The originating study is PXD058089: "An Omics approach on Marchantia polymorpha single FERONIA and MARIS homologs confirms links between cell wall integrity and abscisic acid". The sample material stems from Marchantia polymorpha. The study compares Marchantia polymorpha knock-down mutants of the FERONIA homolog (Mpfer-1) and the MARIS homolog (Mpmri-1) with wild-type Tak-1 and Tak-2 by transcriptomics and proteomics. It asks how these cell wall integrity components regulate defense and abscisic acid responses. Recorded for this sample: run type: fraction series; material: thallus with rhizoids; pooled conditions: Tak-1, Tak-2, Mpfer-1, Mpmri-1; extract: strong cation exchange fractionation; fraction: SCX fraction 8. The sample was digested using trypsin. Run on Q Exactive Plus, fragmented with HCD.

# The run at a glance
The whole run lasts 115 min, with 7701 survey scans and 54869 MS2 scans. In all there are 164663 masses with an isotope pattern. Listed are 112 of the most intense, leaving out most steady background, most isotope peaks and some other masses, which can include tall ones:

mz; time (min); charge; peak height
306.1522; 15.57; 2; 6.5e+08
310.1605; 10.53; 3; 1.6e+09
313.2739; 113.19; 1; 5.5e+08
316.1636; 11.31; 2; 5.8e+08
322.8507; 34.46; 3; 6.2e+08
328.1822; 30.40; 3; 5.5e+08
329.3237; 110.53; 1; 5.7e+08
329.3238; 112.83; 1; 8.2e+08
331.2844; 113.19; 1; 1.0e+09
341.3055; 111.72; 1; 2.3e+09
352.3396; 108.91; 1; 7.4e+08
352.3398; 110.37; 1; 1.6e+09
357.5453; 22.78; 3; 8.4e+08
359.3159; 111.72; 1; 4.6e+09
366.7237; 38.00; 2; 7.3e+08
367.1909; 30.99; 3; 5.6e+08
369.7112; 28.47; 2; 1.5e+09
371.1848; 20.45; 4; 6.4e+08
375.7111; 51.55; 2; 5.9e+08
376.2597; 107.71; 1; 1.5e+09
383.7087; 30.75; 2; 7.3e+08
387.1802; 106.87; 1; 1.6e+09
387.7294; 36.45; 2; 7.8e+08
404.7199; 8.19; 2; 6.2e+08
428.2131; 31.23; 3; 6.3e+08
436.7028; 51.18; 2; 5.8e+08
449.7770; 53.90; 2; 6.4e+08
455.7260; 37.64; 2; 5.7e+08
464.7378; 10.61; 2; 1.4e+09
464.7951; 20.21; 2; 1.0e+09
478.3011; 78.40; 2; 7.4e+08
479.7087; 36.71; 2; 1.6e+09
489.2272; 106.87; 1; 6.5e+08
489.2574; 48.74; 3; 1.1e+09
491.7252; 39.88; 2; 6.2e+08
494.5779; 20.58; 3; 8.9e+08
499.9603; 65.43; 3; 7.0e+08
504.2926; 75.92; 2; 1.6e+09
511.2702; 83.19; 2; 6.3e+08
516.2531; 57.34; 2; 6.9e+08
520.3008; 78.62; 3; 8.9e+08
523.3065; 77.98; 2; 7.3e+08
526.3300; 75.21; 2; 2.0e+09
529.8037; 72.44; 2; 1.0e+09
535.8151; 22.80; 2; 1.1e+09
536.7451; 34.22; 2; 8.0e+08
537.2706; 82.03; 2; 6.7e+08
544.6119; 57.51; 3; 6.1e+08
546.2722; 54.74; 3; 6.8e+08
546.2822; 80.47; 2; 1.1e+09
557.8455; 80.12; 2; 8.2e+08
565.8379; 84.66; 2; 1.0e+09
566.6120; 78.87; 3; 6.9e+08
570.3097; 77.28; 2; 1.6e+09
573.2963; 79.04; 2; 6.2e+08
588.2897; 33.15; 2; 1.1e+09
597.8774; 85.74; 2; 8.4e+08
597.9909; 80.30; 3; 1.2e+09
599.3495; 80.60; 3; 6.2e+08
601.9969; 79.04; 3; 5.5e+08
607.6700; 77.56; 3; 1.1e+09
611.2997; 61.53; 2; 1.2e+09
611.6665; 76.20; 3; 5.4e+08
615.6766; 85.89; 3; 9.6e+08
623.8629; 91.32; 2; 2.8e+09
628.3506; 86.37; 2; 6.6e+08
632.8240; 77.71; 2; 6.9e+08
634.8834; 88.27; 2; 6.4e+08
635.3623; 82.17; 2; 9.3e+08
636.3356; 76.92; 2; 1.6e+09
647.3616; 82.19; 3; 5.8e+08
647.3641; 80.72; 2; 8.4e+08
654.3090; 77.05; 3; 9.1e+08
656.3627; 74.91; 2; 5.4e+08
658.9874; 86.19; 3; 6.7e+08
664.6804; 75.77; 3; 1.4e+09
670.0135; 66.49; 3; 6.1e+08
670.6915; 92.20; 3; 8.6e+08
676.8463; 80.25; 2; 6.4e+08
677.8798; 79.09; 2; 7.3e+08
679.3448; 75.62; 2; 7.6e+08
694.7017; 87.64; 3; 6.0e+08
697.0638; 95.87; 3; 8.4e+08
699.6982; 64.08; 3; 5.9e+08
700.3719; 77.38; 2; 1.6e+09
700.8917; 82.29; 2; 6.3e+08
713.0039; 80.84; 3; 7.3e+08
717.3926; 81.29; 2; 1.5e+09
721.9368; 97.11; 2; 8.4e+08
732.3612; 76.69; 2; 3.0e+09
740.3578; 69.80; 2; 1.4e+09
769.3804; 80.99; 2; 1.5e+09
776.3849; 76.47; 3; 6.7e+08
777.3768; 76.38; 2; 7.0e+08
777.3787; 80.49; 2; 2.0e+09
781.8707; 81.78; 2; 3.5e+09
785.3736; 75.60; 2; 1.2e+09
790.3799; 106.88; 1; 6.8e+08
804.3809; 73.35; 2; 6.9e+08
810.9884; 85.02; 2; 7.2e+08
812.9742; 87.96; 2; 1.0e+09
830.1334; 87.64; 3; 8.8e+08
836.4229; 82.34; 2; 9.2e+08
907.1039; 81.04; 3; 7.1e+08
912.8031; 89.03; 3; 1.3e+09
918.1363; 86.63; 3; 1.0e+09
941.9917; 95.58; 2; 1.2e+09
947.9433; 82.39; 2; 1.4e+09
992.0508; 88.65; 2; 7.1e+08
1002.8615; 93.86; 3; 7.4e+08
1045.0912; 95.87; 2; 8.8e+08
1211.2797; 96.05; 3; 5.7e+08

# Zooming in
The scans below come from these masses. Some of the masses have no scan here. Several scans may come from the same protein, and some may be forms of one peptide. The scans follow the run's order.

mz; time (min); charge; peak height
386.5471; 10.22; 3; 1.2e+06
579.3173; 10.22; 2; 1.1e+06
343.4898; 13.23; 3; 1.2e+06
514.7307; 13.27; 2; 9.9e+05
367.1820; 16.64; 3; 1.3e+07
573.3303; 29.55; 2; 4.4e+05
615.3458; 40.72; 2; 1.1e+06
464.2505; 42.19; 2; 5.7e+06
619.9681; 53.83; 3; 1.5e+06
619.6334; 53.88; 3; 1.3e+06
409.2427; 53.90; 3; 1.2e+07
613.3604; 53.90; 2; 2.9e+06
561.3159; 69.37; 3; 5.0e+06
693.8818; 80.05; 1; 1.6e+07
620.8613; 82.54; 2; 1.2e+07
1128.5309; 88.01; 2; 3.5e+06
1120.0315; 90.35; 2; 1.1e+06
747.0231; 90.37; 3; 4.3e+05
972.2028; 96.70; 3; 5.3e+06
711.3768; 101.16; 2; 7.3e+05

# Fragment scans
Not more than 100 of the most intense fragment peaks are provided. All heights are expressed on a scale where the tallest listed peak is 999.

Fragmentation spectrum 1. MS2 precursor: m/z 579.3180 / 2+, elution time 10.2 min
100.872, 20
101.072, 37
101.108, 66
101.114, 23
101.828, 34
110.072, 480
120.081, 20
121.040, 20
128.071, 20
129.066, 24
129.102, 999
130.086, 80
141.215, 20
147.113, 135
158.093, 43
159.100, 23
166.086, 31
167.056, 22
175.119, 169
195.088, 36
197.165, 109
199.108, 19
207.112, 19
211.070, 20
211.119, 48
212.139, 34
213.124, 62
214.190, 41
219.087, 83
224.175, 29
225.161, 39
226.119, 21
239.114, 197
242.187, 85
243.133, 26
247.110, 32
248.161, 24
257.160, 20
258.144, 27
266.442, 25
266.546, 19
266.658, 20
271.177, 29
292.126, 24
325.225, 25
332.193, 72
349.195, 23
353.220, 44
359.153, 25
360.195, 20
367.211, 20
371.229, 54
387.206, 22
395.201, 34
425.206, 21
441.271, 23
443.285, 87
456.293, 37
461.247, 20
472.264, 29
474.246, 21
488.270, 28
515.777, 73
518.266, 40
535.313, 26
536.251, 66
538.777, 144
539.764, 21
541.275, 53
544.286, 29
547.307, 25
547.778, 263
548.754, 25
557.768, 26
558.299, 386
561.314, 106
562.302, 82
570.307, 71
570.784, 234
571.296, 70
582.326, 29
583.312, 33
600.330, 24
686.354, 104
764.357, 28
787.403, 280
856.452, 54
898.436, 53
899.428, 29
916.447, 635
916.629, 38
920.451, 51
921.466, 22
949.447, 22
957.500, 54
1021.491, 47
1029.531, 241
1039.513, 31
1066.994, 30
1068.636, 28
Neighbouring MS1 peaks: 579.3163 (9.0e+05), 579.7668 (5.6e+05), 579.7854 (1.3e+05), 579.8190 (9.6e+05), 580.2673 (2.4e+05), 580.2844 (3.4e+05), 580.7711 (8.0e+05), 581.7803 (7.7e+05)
First choice: KIETQPTGQR
Reliability: almost certain, 99%
Next best: none found
Peak assignments: 916.447 y8, 558.299 y5, 787.403 y7, 1029.531 y9, 175.119 y1, 686.354 y6, 242.187 b2, 570.307 p-18^2, 101.108 a1, 371.229 b3, 898.436 y8-18, 541.275 y5-17, 353.220 b3-18, 158.093 y1-17, 214.190 a2, 225.161 b2-17, 101.072 imm(Q), 583.312 b5-17, 224.175 b2-18, 899.428 y8-17, 582.326 b5-18, 359.153 internal-ETQ, 600.330 b5, 349.195 b6^2, 360.195 y3, 461.247 y4

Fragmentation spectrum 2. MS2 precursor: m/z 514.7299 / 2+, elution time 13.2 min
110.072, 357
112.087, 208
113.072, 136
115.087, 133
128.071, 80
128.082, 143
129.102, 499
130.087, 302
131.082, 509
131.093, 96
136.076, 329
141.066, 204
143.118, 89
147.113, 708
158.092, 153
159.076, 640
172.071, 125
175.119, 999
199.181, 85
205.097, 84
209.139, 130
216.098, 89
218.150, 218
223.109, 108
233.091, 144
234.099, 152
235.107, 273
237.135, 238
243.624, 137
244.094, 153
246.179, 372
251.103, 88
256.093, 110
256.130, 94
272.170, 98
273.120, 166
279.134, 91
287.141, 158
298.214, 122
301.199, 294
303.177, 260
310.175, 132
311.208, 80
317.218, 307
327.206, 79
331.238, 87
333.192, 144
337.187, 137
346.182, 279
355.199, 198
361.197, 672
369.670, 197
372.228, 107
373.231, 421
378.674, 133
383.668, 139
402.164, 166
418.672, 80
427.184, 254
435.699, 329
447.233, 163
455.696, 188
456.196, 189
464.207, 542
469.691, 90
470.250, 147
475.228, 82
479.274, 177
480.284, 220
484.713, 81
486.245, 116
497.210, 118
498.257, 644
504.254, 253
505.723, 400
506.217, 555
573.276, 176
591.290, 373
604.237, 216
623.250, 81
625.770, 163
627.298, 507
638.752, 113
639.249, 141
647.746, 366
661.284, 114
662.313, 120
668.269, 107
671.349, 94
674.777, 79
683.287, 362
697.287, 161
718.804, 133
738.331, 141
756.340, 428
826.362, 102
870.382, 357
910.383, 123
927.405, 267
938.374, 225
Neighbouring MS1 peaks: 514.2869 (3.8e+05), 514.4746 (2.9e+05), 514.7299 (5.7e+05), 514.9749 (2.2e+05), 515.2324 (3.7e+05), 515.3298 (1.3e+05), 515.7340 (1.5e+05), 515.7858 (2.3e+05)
First choice: TGNEEHWR
Reliability: almost certain, 99%
Next best: none found
Peak assignments: 175.119 y1, 361.197 y2, 498.257 y3, 159.076 b2, 506.217 p-17^2, 464.207 y7^2, 131.082 a2, 627.298 y4, 756.340 y5, 505.723 p-18^2, 110.072 imm(H), 870.382 y6, 435.699 y6^2, 927.405 y7, 427.184 y6-17^2, 112.087 imm(R-17), 141.066 b2-18, 369.670 y5-18^2, 456.196 y7-17^2 M+1, 455.696 y7-17^2, 273.120 b3, 402.164 b4, 244.094 internal-NE, 158.092 y1-17, 738.331 y5-18, 378.674 y5^2, 172.071 internal-GN, 910.383 y7-17, 256.093 b3-17, 668.269 b6, 216.098 internal-NE-28, 418.672 b7-18^2

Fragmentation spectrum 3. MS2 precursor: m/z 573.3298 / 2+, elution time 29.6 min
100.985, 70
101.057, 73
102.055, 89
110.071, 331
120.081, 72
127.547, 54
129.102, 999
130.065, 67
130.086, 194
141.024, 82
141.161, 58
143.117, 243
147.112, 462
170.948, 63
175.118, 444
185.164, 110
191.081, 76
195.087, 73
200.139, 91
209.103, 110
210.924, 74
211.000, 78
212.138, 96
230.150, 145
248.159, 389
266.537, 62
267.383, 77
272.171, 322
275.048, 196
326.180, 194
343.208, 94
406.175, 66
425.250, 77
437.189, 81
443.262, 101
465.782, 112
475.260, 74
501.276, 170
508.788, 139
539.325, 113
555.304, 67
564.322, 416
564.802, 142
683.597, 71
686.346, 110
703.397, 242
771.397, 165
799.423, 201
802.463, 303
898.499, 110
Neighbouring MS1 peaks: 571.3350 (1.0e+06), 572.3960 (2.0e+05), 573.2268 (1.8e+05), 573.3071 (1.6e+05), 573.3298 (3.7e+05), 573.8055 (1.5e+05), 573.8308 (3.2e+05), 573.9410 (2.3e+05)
First choice: GGTKVENLVTK
Reliability: almost certain, 99%
Next best: none found
Peak assignments: 129.102 y1-18, 147.112 y1, 564.322 p-18^2, 248.159 y2, 802.463 y7, 703.397 y6, 799.423 b8, 326.180 b4-18, 130.086 y1-17, 230.150 y2-18, 465.782 y8^2, 898.499 b9, 686.346 b7, 443.262 b5, 102.055 imm(E), 425.250 b5-18

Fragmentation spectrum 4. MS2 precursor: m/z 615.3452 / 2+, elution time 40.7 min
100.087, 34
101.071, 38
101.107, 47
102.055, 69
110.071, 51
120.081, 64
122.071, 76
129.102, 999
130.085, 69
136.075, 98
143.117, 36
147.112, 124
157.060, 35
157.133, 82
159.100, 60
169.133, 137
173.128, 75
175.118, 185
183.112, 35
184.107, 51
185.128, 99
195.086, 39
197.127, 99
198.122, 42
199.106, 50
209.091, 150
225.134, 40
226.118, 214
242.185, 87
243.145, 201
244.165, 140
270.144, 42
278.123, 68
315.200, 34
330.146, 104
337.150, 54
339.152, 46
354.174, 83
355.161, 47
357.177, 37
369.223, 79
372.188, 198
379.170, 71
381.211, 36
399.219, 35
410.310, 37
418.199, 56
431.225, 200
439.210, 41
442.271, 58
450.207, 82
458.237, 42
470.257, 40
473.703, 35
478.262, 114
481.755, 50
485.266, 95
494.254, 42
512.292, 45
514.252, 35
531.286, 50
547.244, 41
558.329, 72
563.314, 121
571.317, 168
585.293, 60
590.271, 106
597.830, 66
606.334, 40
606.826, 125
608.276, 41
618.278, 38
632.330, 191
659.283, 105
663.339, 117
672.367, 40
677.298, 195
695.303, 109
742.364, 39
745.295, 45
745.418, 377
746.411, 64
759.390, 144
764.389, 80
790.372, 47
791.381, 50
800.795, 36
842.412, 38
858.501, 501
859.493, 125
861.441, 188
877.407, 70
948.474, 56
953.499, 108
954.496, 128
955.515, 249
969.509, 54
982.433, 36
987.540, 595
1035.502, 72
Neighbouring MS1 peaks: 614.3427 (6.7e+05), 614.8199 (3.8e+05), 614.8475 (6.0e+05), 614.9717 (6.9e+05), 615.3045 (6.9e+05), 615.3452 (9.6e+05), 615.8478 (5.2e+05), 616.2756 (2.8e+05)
First choice: NKEIITLNER
Reliability: almost certain, 99%
Next best: none found
Peak assignments: 987.540 y8, 858.501 y7, 745.418 y6, 226.118 b2-17, 243.145 b2, 372.188 b3, 632.330 y5, 175.118 y1, 606.826 p-17^2, 485.266 b4, 354.174 b3-18, 558.329 y9^2, 102.055 imm(E), 418.199 y3, 531.286 y4, 101.107 imm(K), 355.161 b3-17, 225.134 b2-18, 606.334 p-18^2, 357.177 internal-LNE, 514.252 y4-17

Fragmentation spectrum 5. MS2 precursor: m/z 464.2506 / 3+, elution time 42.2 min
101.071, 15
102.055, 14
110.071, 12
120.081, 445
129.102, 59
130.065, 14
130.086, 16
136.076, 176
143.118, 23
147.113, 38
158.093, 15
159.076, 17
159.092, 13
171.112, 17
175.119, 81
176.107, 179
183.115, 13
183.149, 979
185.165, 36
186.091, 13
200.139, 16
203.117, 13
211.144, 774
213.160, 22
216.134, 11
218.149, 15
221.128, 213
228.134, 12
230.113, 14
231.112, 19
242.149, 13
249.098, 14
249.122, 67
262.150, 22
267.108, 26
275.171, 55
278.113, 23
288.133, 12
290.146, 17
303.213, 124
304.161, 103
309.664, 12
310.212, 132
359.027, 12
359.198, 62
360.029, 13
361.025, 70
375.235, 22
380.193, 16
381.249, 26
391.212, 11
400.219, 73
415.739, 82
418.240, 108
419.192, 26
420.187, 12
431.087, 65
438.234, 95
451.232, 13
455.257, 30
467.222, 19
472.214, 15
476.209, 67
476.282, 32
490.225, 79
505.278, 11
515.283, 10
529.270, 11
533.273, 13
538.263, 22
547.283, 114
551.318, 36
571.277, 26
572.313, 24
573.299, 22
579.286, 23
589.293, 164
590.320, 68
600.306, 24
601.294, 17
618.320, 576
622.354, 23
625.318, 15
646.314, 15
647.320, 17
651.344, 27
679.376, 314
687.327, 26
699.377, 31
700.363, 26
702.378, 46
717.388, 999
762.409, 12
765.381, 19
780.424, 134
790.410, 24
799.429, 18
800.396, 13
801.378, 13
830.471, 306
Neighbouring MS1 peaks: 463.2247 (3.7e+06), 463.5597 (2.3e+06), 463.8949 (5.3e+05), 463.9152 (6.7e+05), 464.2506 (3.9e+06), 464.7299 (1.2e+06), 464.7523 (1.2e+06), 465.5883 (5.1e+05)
First choice: none found

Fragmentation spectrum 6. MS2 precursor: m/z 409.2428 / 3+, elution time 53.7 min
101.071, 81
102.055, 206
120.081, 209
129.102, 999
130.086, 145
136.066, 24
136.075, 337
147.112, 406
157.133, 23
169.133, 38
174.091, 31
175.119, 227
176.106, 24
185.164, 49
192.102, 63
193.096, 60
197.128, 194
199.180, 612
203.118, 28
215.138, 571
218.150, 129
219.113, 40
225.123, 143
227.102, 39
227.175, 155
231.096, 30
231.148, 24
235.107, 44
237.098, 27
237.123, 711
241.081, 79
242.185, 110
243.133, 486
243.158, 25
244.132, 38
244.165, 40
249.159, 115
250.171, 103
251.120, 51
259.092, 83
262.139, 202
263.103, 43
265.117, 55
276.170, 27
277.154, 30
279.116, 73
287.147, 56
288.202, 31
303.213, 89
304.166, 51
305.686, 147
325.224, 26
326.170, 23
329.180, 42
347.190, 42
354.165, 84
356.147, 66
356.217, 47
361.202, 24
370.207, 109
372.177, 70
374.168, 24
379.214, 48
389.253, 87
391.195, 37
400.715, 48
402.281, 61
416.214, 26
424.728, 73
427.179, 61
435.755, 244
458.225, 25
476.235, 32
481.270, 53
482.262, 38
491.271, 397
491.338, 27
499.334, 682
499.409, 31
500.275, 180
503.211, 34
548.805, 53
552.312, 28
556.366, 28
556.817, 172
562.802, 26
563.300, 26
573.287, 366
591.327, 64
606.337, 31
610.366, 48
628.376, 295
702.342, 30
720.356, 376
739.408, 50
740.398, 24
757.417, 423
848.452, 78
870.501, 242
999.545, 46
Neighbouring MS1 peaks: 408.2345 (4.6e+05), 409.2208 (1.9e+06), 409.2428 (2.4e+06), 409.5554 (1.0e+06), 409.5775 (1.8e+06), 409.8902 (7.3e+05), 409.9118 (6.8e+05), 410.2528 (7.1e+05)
First choice: ILELEEPVKR
Reliability: almost certain, 99%
Next best: none found
Peak assignments: 499.334 y4, 199.180 a2, 757.417 y6, 491.271 y8-18^2, 628.376 y5, 435.755 y7^2, 870.501 y7, 175.119 y1, 102.055 imm(E), 500.275 y8^2, 556.817 y9^2, 227.175 b2, 305.686 y5-18^2, 370.207 y6-18^2, 250.171 y4^2, 303.213 y2, 354.165 internal-ELE-18, 372.177 internal-ELE, 356.147 internal-EEP, 402.281 y3, 739.408 y6-18, 379.214 y6^2, 610.366 y5-18, 356.217 b3, 999.545 y8, 325.224 internal-PVK, 740.398 y6-17, 326.170 internal-EPV

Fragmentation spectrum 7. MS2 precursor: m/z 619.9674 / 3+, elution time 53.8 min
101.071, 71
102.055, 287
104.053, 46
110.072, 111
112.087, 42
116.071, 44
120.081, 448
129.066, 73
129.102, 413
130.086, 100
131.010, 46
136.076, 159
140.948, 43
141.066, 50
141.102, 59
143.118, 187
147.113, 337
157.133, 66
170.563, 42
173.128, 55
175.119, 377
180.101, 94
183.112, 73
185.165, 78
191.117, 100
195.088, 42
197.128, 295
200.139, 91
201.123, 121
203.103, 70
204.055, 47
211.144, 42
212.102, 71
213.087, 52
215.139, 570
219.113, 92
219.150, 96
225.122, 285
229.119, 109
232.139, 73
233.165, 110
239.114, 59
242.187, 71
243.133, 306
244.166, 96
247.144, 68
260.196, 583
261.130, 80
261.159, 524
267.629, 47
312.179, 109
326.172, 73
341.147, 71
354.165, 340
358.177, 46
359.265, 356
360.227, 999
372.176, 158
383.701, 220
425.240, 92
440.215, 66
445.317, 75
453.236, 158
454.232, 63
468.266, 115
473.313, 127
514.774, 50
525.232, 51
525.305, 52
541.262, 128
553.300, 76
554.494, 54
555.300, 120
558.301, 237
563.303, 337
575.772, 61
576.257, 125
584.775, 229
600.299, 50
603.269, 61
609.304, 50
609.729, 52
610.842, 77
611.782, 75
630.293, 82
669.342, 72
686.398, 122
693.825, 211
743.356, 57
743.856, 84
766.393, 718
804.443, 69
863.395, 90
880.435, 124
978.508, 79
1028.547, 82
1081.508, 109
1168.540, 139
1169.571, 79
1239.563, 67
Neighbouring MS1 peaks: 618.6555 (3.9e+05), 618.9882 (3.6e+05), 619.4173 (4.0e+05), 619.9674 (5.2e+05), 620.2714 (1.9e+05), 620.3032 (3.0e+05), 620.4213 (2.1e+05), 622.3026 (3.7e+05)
First choice: ELEVFASGGSNPNSGVHR as its M+1 isotope
Reliability: almost certain, 99%
Next best: none found
Peak assignments: 766.393 y7, 215.139 a2, 120.081 imm(F), 175.119 y1, 354.165 b3-18, 243.133 b2, 102.055 a1, 225.122 b2-18, 584.775 y12^2, 383.701 y7^2, 693.825 y14^2, 453.236 b4-18, 372.176 b3, 1168.540 y12, 541.262 y11^2, 576.257 y12-17^2, 880.435 y8, 201.123 internal-EV-28, 555.300 y5, 468.266 y4, 110.072 imm(H), 312.179 y2, 1081.508 y11, 229.119 internal-EV, 191.117 internal-FA-28, 219.150 internal-VF-28, 219.113 internal-FA, 743.856 y15^2 M+1, 611.782 y13-17^2, 326.172 y6-18^2, 669.342 y6, 212.102 internal-NP, 247.144 internal-VF, 1239.563 y13, 575.772 y12-18^2, 743.356 y15^2, 600.299 b5-18, 112.087 imm(R-17)

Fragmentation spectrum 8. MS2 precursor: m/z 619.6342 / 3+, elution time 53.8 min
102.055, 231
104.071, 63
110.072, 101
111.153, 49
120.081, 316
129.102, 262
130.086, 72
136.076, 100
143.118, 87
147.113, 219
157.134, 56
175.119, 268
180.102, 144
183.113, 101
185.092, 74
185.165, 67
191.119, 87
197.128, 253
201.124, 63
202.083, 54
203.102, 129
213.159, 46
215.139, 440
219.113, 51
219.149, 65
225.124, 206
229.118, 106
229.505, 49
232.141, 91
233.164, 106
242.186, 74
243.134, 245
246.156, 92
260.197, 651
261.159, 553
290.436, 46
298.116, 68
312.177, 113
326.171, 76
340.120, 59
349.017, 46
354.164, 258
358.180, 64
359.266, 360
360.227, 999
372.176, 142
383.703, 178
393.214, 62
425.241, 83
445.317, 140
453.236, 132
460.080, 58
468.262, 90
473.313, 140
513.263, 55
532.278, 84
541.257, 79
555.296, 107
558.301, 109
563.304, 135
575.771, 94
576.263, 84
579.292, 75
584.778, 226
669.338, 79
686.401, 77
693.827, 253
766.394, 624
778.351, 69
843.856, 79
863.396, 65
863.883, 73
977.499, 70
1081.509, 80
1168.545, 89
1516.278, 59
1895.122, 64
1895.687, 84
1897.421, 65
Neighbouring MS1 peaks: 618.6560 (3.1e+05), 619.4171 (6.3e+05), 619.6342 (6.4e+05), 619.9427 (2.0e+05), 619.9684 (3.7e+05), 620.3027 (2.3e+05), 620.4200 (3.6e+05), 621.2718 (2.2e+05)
First choice: ELEVFASGGSNPNSGVHR
Reliability: almost certain, 99%
Next best: none found
Peak assignments: 766.394 y7, 215.139 a2, 120.081 imm(F), 175.119 y1, 354.164 b3-18, 693.827 y14^2, 243.134 b2, 102.055 a1, 584.778 y12^2, 225.124 b2-18, 383.703 y7^2, 372.176 b3, 453.236 b4-18, 312.177 y2, 555.296 y5, 110.072 imm(H), 575.771 y12-18^2, 468.262 y4, 1168.545 y12, 576.263 y12-17^2, 1081.509 y11, 669.338 y6, 541.257 y11^2, 326.171 y6-18^2, 202.083 internal-SGG

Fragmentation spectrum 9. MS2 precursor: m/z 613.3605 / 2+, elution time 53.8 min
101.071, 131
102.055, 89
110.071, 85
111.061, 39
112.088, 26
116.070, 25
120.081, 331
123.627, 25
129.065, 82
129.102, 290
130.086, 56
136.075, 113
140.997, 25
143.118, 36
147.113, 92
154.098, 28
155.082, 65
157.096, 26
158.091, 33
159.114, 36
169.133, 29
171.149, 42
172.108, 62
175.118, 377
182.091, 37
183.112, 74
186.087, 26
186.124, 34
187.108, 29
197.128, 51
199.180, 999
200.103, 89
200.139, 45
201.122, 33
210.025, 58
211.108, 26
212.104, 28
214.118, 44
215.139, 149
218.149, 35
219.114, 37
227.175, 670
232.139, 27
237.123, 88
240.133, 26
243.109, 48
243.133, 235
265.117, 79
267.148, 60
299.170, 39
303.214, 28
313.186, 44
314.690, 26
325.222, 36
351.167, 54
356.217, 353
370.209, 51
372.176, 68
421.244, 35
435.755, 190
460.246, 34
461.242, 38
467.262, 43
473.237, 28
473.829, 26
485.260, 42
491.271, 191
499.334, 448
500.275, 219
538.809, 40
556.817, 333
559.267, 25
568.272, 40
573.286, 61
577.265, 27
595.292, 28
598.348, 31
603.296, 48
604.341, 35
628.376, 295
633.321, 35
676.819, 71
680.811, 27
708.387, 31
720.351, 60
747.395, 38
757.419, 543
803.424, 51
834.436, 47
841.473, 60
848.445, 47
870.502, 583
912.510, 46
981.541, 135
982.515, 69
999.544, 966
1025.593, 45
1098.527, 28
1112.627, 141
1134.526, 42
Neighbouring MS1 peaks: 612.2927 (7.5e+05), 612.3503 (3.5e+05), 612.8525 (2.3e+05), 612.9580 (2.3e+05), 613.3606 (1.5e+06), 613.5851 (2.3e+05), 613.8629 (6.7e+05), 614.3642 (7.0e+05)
Same neutral mass as scan 6, at another charge and at about the same time. The peaks in common include that scan's y4, y5, y6, y7, y7^2, y8, y8^2 and y9^2.
First choice: ILELEEPVKR
Reliability: almost certain, 99%
Next best: none found
Peak assignments: 199.180 a2, 999.544 y8, 227.175 b2, 870.502 y7, 757.419 y6, 499.334 y4, 175.118 y1, 356.217 b3, 556.817 y9^2, 628.376 y5, 243.133 internal-LE, 500.275 y8^2, 491.271 y8-18^2, 435.755 y7^2, 215.139 internal-LE-28, 1112.627 y9, 981.541 y8-18, 102.055 imm(E), 982.515 y8-17, 372.176 internal-ELE, 370.209 y6-18^2, 197.128 internal-PV, 485.260 internal-LELE, 325.222 internal-PVK, 158.091 y1-17, 598.348 b5, 169.133 internal-PV-28, 303.214 y2, 112.088 imm(R-17), 314.690 y5^2

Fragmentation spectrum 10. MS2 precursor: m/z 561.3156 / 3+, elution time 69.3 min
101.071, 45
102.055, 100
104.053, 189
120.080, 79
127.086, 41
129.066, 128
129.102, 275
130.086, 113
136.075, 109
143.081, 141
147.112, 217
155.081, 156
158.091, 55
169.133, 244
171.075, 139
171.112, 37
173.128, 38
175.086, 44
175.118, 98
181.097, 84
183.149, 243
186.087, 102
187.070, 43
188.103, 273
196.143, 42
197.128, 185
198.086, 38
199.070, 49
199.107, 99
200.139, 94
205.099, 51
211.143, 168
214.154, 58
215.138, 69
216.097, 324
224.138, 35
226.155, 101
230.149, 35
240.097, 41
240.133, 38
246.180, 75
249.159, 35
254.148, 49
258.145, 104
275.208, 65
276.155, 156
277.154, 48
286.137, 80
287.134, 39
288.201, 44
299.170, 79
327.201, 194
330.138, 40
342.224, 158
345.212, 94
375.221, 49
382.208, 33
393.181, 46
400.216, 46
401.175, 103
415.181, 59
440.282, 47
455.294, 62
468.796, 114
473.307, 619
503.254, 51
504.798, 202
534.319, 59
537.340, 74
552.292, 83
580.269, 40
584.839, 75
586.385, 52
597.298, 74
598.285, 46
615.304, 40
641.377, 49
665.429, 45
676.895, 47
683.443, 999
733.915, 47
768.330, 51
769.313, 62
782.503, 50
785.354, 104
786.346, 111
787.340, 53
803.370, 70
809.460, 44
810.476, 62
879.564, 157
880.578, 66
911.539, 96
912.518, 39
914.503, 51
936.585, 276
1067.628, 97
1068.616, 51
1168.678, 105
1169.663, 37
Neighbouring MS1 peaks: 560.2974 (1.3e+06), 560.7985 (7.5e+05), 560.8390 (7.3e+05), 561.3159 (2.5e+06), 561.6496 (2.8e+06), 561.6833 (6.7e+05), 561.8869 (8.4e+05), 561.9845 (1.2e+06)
First choice: NTNALTMGPVPLPTKK
Reliability: almost certain, 99%
Next best: none found
Peak assignments: 683.443 y6, 473.307 y4, 216.097 b2, 936.585 y9, 129.102 y1-18, 188.103 a2, 169.133 internal-PV-28, 183.149 internal-PL-28, 147.112 y1, 327.201 internal-PTK, 104.053 imm(M), 197.128 internal-PV, 211.143 internal-PL, 342.224 y6^2, 879.564 y8, 155.081 internal-GP, 468.796 y9^2, 130.086 y1-17, 786.346 b8-17, 1168.678 y11, 785.354 b8-18, 401.175 b4, 186.087 internal-NA, 199.107 internal-PT, 1067.628 y10, 181.097 internal-PT-18, 299.170 internal-NAL, 584.839 y11^2, 537.340 internal-PLPTK, 597.298 b6-18, 803.370 b8, 215.138 internal-LT, 275.208 y2, 455.294 y4-18, 534.319 y10^2, 158.091 internal-NA-28, 586.385 y5, 782.503 y7, 254.148 internal-GPV, 199.070 b2-17, 641.377 y12^2, 676.895 y13^2, 733.915 y14^2, 440.282 y8^2, 598.285 b6-17, 400.216 internal-TNAL, 665.429 y6-18, 127.086 internal-GP-28, 330.138 b3, 615.304 b6, 287.134 internal-TNA, 198.086 b2-18, 171.112 internal-PT-28, 230.149 internal-TK

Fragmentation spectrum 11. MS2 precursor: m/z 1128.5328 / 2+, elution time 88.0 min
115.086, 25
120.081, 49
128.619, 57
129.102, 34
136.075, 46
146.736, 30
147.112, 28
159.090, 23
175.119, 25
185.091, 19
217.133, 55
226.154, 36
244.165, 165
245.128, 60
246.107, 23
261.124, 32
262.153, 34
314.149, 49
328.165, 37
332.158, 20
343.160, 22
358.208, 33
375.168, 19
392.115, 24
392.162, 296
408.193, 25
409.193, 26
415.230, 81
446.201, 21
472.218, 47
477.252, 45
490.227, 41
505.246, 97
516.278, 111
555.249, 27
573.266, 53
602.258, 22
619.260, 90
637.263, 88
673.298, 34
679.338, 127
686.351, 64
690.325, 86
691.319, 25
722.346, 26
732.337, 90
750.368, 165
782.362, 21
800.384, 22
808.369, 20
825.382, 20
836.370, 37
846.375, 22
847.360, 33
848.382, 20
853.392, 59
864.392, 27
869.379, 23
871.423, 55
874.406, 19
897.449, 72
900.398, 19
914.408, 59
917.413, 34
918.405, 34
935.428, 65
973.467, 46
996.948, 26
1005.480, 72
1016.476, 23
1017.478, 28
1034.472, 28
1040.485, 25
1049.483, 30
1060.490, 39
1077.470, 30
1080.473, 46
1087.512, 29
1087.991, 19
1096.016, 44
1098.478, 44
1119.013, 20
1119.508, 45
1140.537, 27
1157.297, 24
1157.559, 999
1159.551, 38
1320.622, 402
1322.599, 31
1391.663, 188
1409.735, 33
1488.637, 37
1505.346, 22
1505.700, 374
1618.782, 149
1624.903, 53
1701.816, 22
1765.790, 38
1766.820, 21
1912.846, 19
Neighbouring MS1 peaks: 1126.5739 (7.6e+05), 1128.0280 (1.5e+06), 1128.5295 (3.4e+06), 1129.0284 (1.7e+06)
First choice: TGSPFM(ox)INAYPYFAYTGNPK as its M+1 isotope
Reliability: almost certain, 99%
Next best: none found
Peak assignments: 1157.559 y10, 1320.622 y11, 392.162 internal-PFM(ox), 1391.663 y12, 750.368 y7, 244.165 y2, 1618.782 y14, 679.338 y6, 516.278 y5, 505.246 internal-PFM(ox)I, 732.337 b7-18, 619.260 b6-18, 637.263 b6, 690.325 internal-PFM(ox)INA, 415.230 y4, 1005.480 y17^2, 897.449 y8, 935.428 b9, 686.351 b7-64, 245.128 internal-PF, 217.133 internal-PF-28, 871.423 b9-64, 573.266 b6-64, 120.081 imm(F), 314.149 internal-SPF-18, 472.218 b5-18, 136.075 imm(Y), 1080.473 b10-18, 1119.508 p-17^2, 1098.478 b10, 490.227 b5, 1060.490 y9, 1488.637 b13-17, 226.154 y2-18, 918.405 b9-17, 917.413 b9-18, 129.102 y1-18, 847.360 b8-17, 358.208 y3, 261.124 internal-M(ox)I, 147.112 y1, 1140.537 y10-17, 864.392 b8, 996.948 y17-17^2, 408.193 internal-FM(ox)I, 1040.485 y18-17^2, 246.107 b3, 846.375 b8-18, 343.160 b4, 1701.816 y15-64, 446.201 internal-NAYP, 332.158 internal-SPF, 1119.013 p-18^2, 874.406 y15-18^2, 185.091 internal-SP, 375.168 internal-M(ox)IN

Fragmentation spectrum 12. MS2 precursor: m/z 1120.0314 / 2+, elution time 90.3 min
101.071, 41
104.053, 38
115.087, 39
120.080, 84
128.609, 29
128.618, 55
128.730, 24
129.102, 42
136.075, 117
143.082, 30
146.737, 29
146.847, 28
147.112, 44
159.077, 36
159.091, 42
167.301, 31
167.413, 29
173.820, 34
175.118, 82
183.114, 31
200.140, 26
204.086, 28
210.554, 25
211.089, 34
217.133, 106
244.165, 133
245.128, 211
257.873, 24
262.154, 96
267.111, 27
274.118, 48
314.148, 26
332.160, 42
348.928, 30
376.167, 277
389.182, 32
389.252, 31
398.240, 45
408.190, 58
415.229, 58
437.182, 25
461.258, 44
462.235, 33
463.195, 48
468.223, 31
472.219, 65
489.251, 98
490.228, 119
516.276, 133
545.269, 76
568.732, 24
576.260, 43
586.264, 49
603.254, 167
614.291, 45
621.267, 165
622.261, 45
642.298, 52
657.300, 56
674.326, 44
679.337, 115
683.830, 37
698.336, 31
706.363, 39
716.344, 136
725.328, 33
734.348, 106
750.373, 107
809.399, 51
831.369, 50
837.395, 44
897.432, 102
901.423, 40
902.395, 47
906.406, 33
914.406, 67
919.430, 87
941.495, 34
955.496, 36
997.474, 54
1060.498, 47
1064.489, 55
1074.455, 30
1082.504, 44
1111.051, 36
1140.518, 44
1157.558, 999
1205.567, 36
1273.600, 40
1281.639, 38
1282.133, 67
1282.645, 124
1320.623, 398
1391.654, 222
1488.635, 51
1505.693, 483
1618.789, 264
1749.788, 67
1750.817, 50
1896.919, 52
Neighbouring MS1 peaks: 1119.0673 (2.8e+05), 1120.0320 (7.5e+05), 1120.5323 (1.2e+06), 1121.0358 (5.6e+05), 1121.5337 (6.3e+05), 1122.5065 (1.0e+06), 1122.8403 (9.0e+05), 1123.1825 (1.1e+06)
First choice: TGSPFMINAYPYFAYTGNPK
Reliability: almost certain, 99%
Next best: none found
Peak assignments: 1157.558 y10, 1505.693 y13, 1320.623 y11, 376.167 internal-PFM, 1618.789 y14, 1391.654 y12, 245.128 internal-PF, 603.254 b6-18, 621.267 b6, 716.344 b7-18, 516.276 y5, 244.165 y2, 490.228 b5, 136.075 imm(Y), 679.337 y6, 750.373 y7, 734.348 b7, 217.133 internal-PF-28, 897.432 y8, 489.251 internal-PFMI, 919.430 b9, 120.080 imm(F), 472.219 b5-18, 415.229 y4, 408.190 internal-PYF, 1064.489 b10-18, 997.474 y17^2, 1896.919 y16, 831.369 b8-17, 902.395 b9-17, 1060.498 y9, 1082.504 b10, 147.112 y1, 674.326 internal-PFMINA, 1140.518 y10-17, 129.102 y1-18, 332.160 internal-SPF, 901.423 b9-18, 104.053 imm(M), 159.077 b2, 462.235 a5, 389.182 internal-GSPF, 314.148 internal-SPF-18

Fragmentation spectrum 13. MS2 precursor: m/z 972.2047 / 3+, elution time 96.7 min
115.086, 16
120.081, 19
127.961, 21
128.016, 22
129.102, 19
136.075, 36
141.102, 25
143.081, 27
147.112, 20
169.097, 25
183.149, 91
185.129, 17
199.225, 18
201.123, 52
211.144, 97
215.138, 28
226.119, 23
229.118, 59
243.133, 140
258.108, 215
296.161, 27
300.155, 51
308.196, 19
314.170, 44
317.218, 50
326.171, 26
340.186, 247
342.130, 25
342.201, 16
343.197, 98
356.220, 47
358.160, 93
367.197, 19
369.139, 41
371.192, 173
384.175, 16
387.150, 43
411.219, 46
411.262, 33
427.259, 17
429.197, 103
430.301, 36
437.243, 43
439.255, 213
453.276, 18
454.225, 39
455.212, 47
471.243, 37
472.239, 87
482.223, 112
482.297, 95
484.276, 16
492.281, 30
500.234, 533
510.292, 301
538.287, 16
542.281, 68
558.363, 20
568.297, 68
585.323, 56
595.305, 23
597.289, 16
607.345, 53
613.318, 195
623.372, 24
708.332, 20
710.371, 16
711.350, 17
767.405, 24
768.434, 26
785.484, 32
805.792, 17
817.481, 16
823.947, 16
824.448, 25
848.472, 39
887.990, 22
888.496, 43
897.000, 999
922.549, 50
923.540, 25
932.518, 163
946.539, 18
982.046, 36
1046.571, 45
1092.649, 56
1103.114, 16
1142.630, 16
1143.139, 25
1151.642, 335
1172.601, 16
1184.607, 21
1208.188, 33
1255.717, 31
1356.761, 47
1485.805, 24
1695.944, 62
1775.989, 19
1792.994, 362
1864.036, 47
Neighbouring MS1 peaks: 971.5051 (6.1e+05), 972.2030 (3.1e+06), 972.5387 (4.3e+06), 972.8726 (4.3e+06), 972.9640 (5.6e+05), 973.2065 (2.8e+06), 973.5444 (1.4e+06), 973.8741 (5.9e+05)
First choice: AADLEIPLEVAPPLETYGLHNLQLGLK
Reliability: almost certain, 99%
Next best: none found
Peak assignments: 897.000 y16^2, 500.234 b5, 1792.994 y16, 1151.642 y21^2, 510.292 internal-PLEVA, 340.186 internal-EIP, 258.108 b3, 439.255 internal-PLEV, 613.318 b6, 371.192 b4, 932.518 y17^2, 243.133 internal-LE, 482.223 b5-18, 429.197 internal-ADLE, 343.197 a4, 211.144 internal-IP, 358.160 internal-DLE, 183.149 internal-IP-28, 472.239 a5, 1695.944 y15, 229.118 internal-DL, 585.323 a6, 1092.649 y10, 607.345 internal-PLEVAP, 201.123 internal-DL-28, 300.155 internal-ADL, 317.218 y3, 922.549 y8, 1864.036 y17, 356.220 internal-LEI, 1356.761 y12, 1046.571 y19^2, 888.496 y16-18^2 M+1, 848.472 y15^2, 471.243 internal-DLEI, 136.075 imm(Y), 430.301 y4, 982.046 y18^2, 1208.188 y22^2, 785.484 y7, 1255.717 y11, 215.138 internal-LE-28, 143.081 b2, 169.097 internal-AP, 141.102 internal-AP-28, 1143.139 y21-17^2, 1485.805 y13, 595.305 b6-18, 887.990 y16-18^2, 147.112 y1, 558.363 y5, 308.196 internal-PPL, 129.102 y1-18, 115.086 a2, 1103.114 y20^2, 1142.630 y21-18^2, 710.371 b7, 342.201 internal-LEV, 538.287 internal-PPLET

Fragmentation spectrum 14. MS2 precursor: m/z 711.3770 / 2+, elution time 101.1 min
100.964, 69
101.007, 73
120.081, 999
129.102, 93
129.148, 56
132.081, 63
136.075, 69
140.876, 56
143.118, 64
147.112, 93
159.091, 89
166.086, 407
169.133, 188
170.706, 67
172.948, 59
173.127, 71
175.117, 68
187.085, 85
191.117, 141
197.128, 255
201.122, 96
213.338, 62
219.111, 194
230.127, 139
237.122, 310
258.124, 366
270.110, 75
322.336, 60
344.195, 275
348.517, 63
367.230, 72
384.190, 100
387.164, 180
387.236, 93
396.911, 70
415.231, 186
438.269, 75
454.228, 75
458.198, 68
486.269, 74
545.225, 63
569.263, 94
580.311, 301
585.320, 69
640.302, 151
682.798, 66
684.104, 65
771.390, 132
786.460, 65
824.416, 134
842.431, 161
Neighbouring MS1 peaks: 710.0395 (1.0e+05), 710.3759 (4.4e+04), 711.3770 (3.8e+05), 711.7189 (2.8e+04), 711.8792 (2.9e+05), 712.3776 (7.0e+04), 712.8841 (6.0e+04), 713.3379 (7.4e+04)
First choice: AWEASILAPVFAF
Reliability: almost certain, 99%
Next best: none found
Peak assignments: 120.081 imm(F), 166.086 y1, 258.124 b2, 237.122 y2, 580.311 y5, 344.195 internal-PVF, 197.128 internal-PV, 219.111 y2-18, 169.133 internal-PV-28, 415.231 internal-APVF, 387.164 b3, 842.431 b8, 640.302 b6-18, 230.127 a2, 824.416 b8-18, 771.390 b7, 384.190 y3, 201.122 internal-SI, 159.091 imm(W), 173.127 internal-SI-28, 458.198 b4, 545.225 b5

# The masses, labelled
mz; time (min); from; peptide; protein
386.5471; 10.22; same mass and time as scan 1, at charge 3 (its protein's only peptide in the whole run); KIETQPTGQR; peptidylprolyl isomerase (A0A176VLL2) (rests on one peptide)
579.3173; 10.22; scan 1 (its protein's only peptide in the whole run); KIETQPTGQR; peptidylprolyl isomerase (A0A176VLL2) (rests on one peptide)
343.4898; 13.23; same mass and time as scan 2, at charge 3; TGNEEHWR; Folylpolyglutamate synthase (A0AAF6BLK3)
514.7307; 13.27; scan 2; TGNEEHWR; Folylpolyglutamate synthase (A0AAF6BLK3)
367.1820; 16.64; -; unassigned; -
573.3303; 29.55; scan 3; GGTKVENLVTK; DUF6816 domain-containing protein (A0A176VRH8)
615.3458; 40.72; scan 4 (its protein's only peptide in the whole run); NKEIITLNER; Uncharacterized protein (A0AAF6BRJ6) (rests on one peptide)
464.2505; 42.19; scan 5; unassigned; -
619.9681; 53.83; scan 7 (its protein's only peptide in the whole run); ELEVFASGGSNPNSGVHR as its M+1 isotope; Protein kinase domain-containing protein (A0AAF6BKD9) (rests on one peptide)
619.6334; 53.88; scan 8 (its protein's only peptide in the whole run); ELEVFASGGSNPNSGVHR; Protein kinase domain-containing protein (A0AAF6BKD9) (rests on one peptide)
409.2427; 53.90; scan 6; ILELEEPVKR; Folylpolyglutamate synthase (A0AAF6BLK3)
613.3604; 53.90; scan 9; ILELEEPVKR; Folylpolyglutamate synthase (A0AAF6BLK3)
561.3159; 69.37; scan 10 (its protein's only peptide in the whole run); NTNALTMGPVPLPTKK; Small ribosomal subunit protein uS10c (A0A176VN72) (rests on one peptide)
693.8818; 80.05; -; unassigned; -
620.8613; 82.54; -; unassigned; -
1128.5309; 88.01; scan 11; TGSPFM(ox)INAYPYFAYTGNPK as its M+1 isotope; glucan endo-1,3-beta-D-glucosidase (A0A176W145)
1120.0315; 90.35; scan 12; TGSPFMINAYPYFAYTGNPK; glucan endo-1,3-beta-D-glucosidase (A0A176W145)
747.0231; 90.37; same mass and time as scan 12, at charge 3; TGSPFMINAYPYFAYTGNPK; glucan endo-1,3-beta-D-glucosidase (A0A176W145)
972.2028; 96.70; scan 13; AADLEIPLEVAPPLETYGLHNLQLGLK; Folylpolyglutamate synthase (A0AAF6BLK3)
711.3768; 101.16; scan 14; AWEASILAPVFAF; glucan endo-1,3-beta-D-glucosidase (A0A176W145)

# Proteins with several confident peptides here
- Scans 2, 6, 9 and 13: 3 peptides of Folylpolyglutamate synthase (Mp_5g23700, A0AAF6BLK3). These scans cover residues 48-57, 230-256 and 278-285 of its 542 residues.
- Scans 11, 12 and 14: 2 peptides of glucan endo-1,3-beta-D-glucosidase (AXG93_583s1090, A0A176W145). These scans cover residues 443-455 and 459-478 of its 746 residues.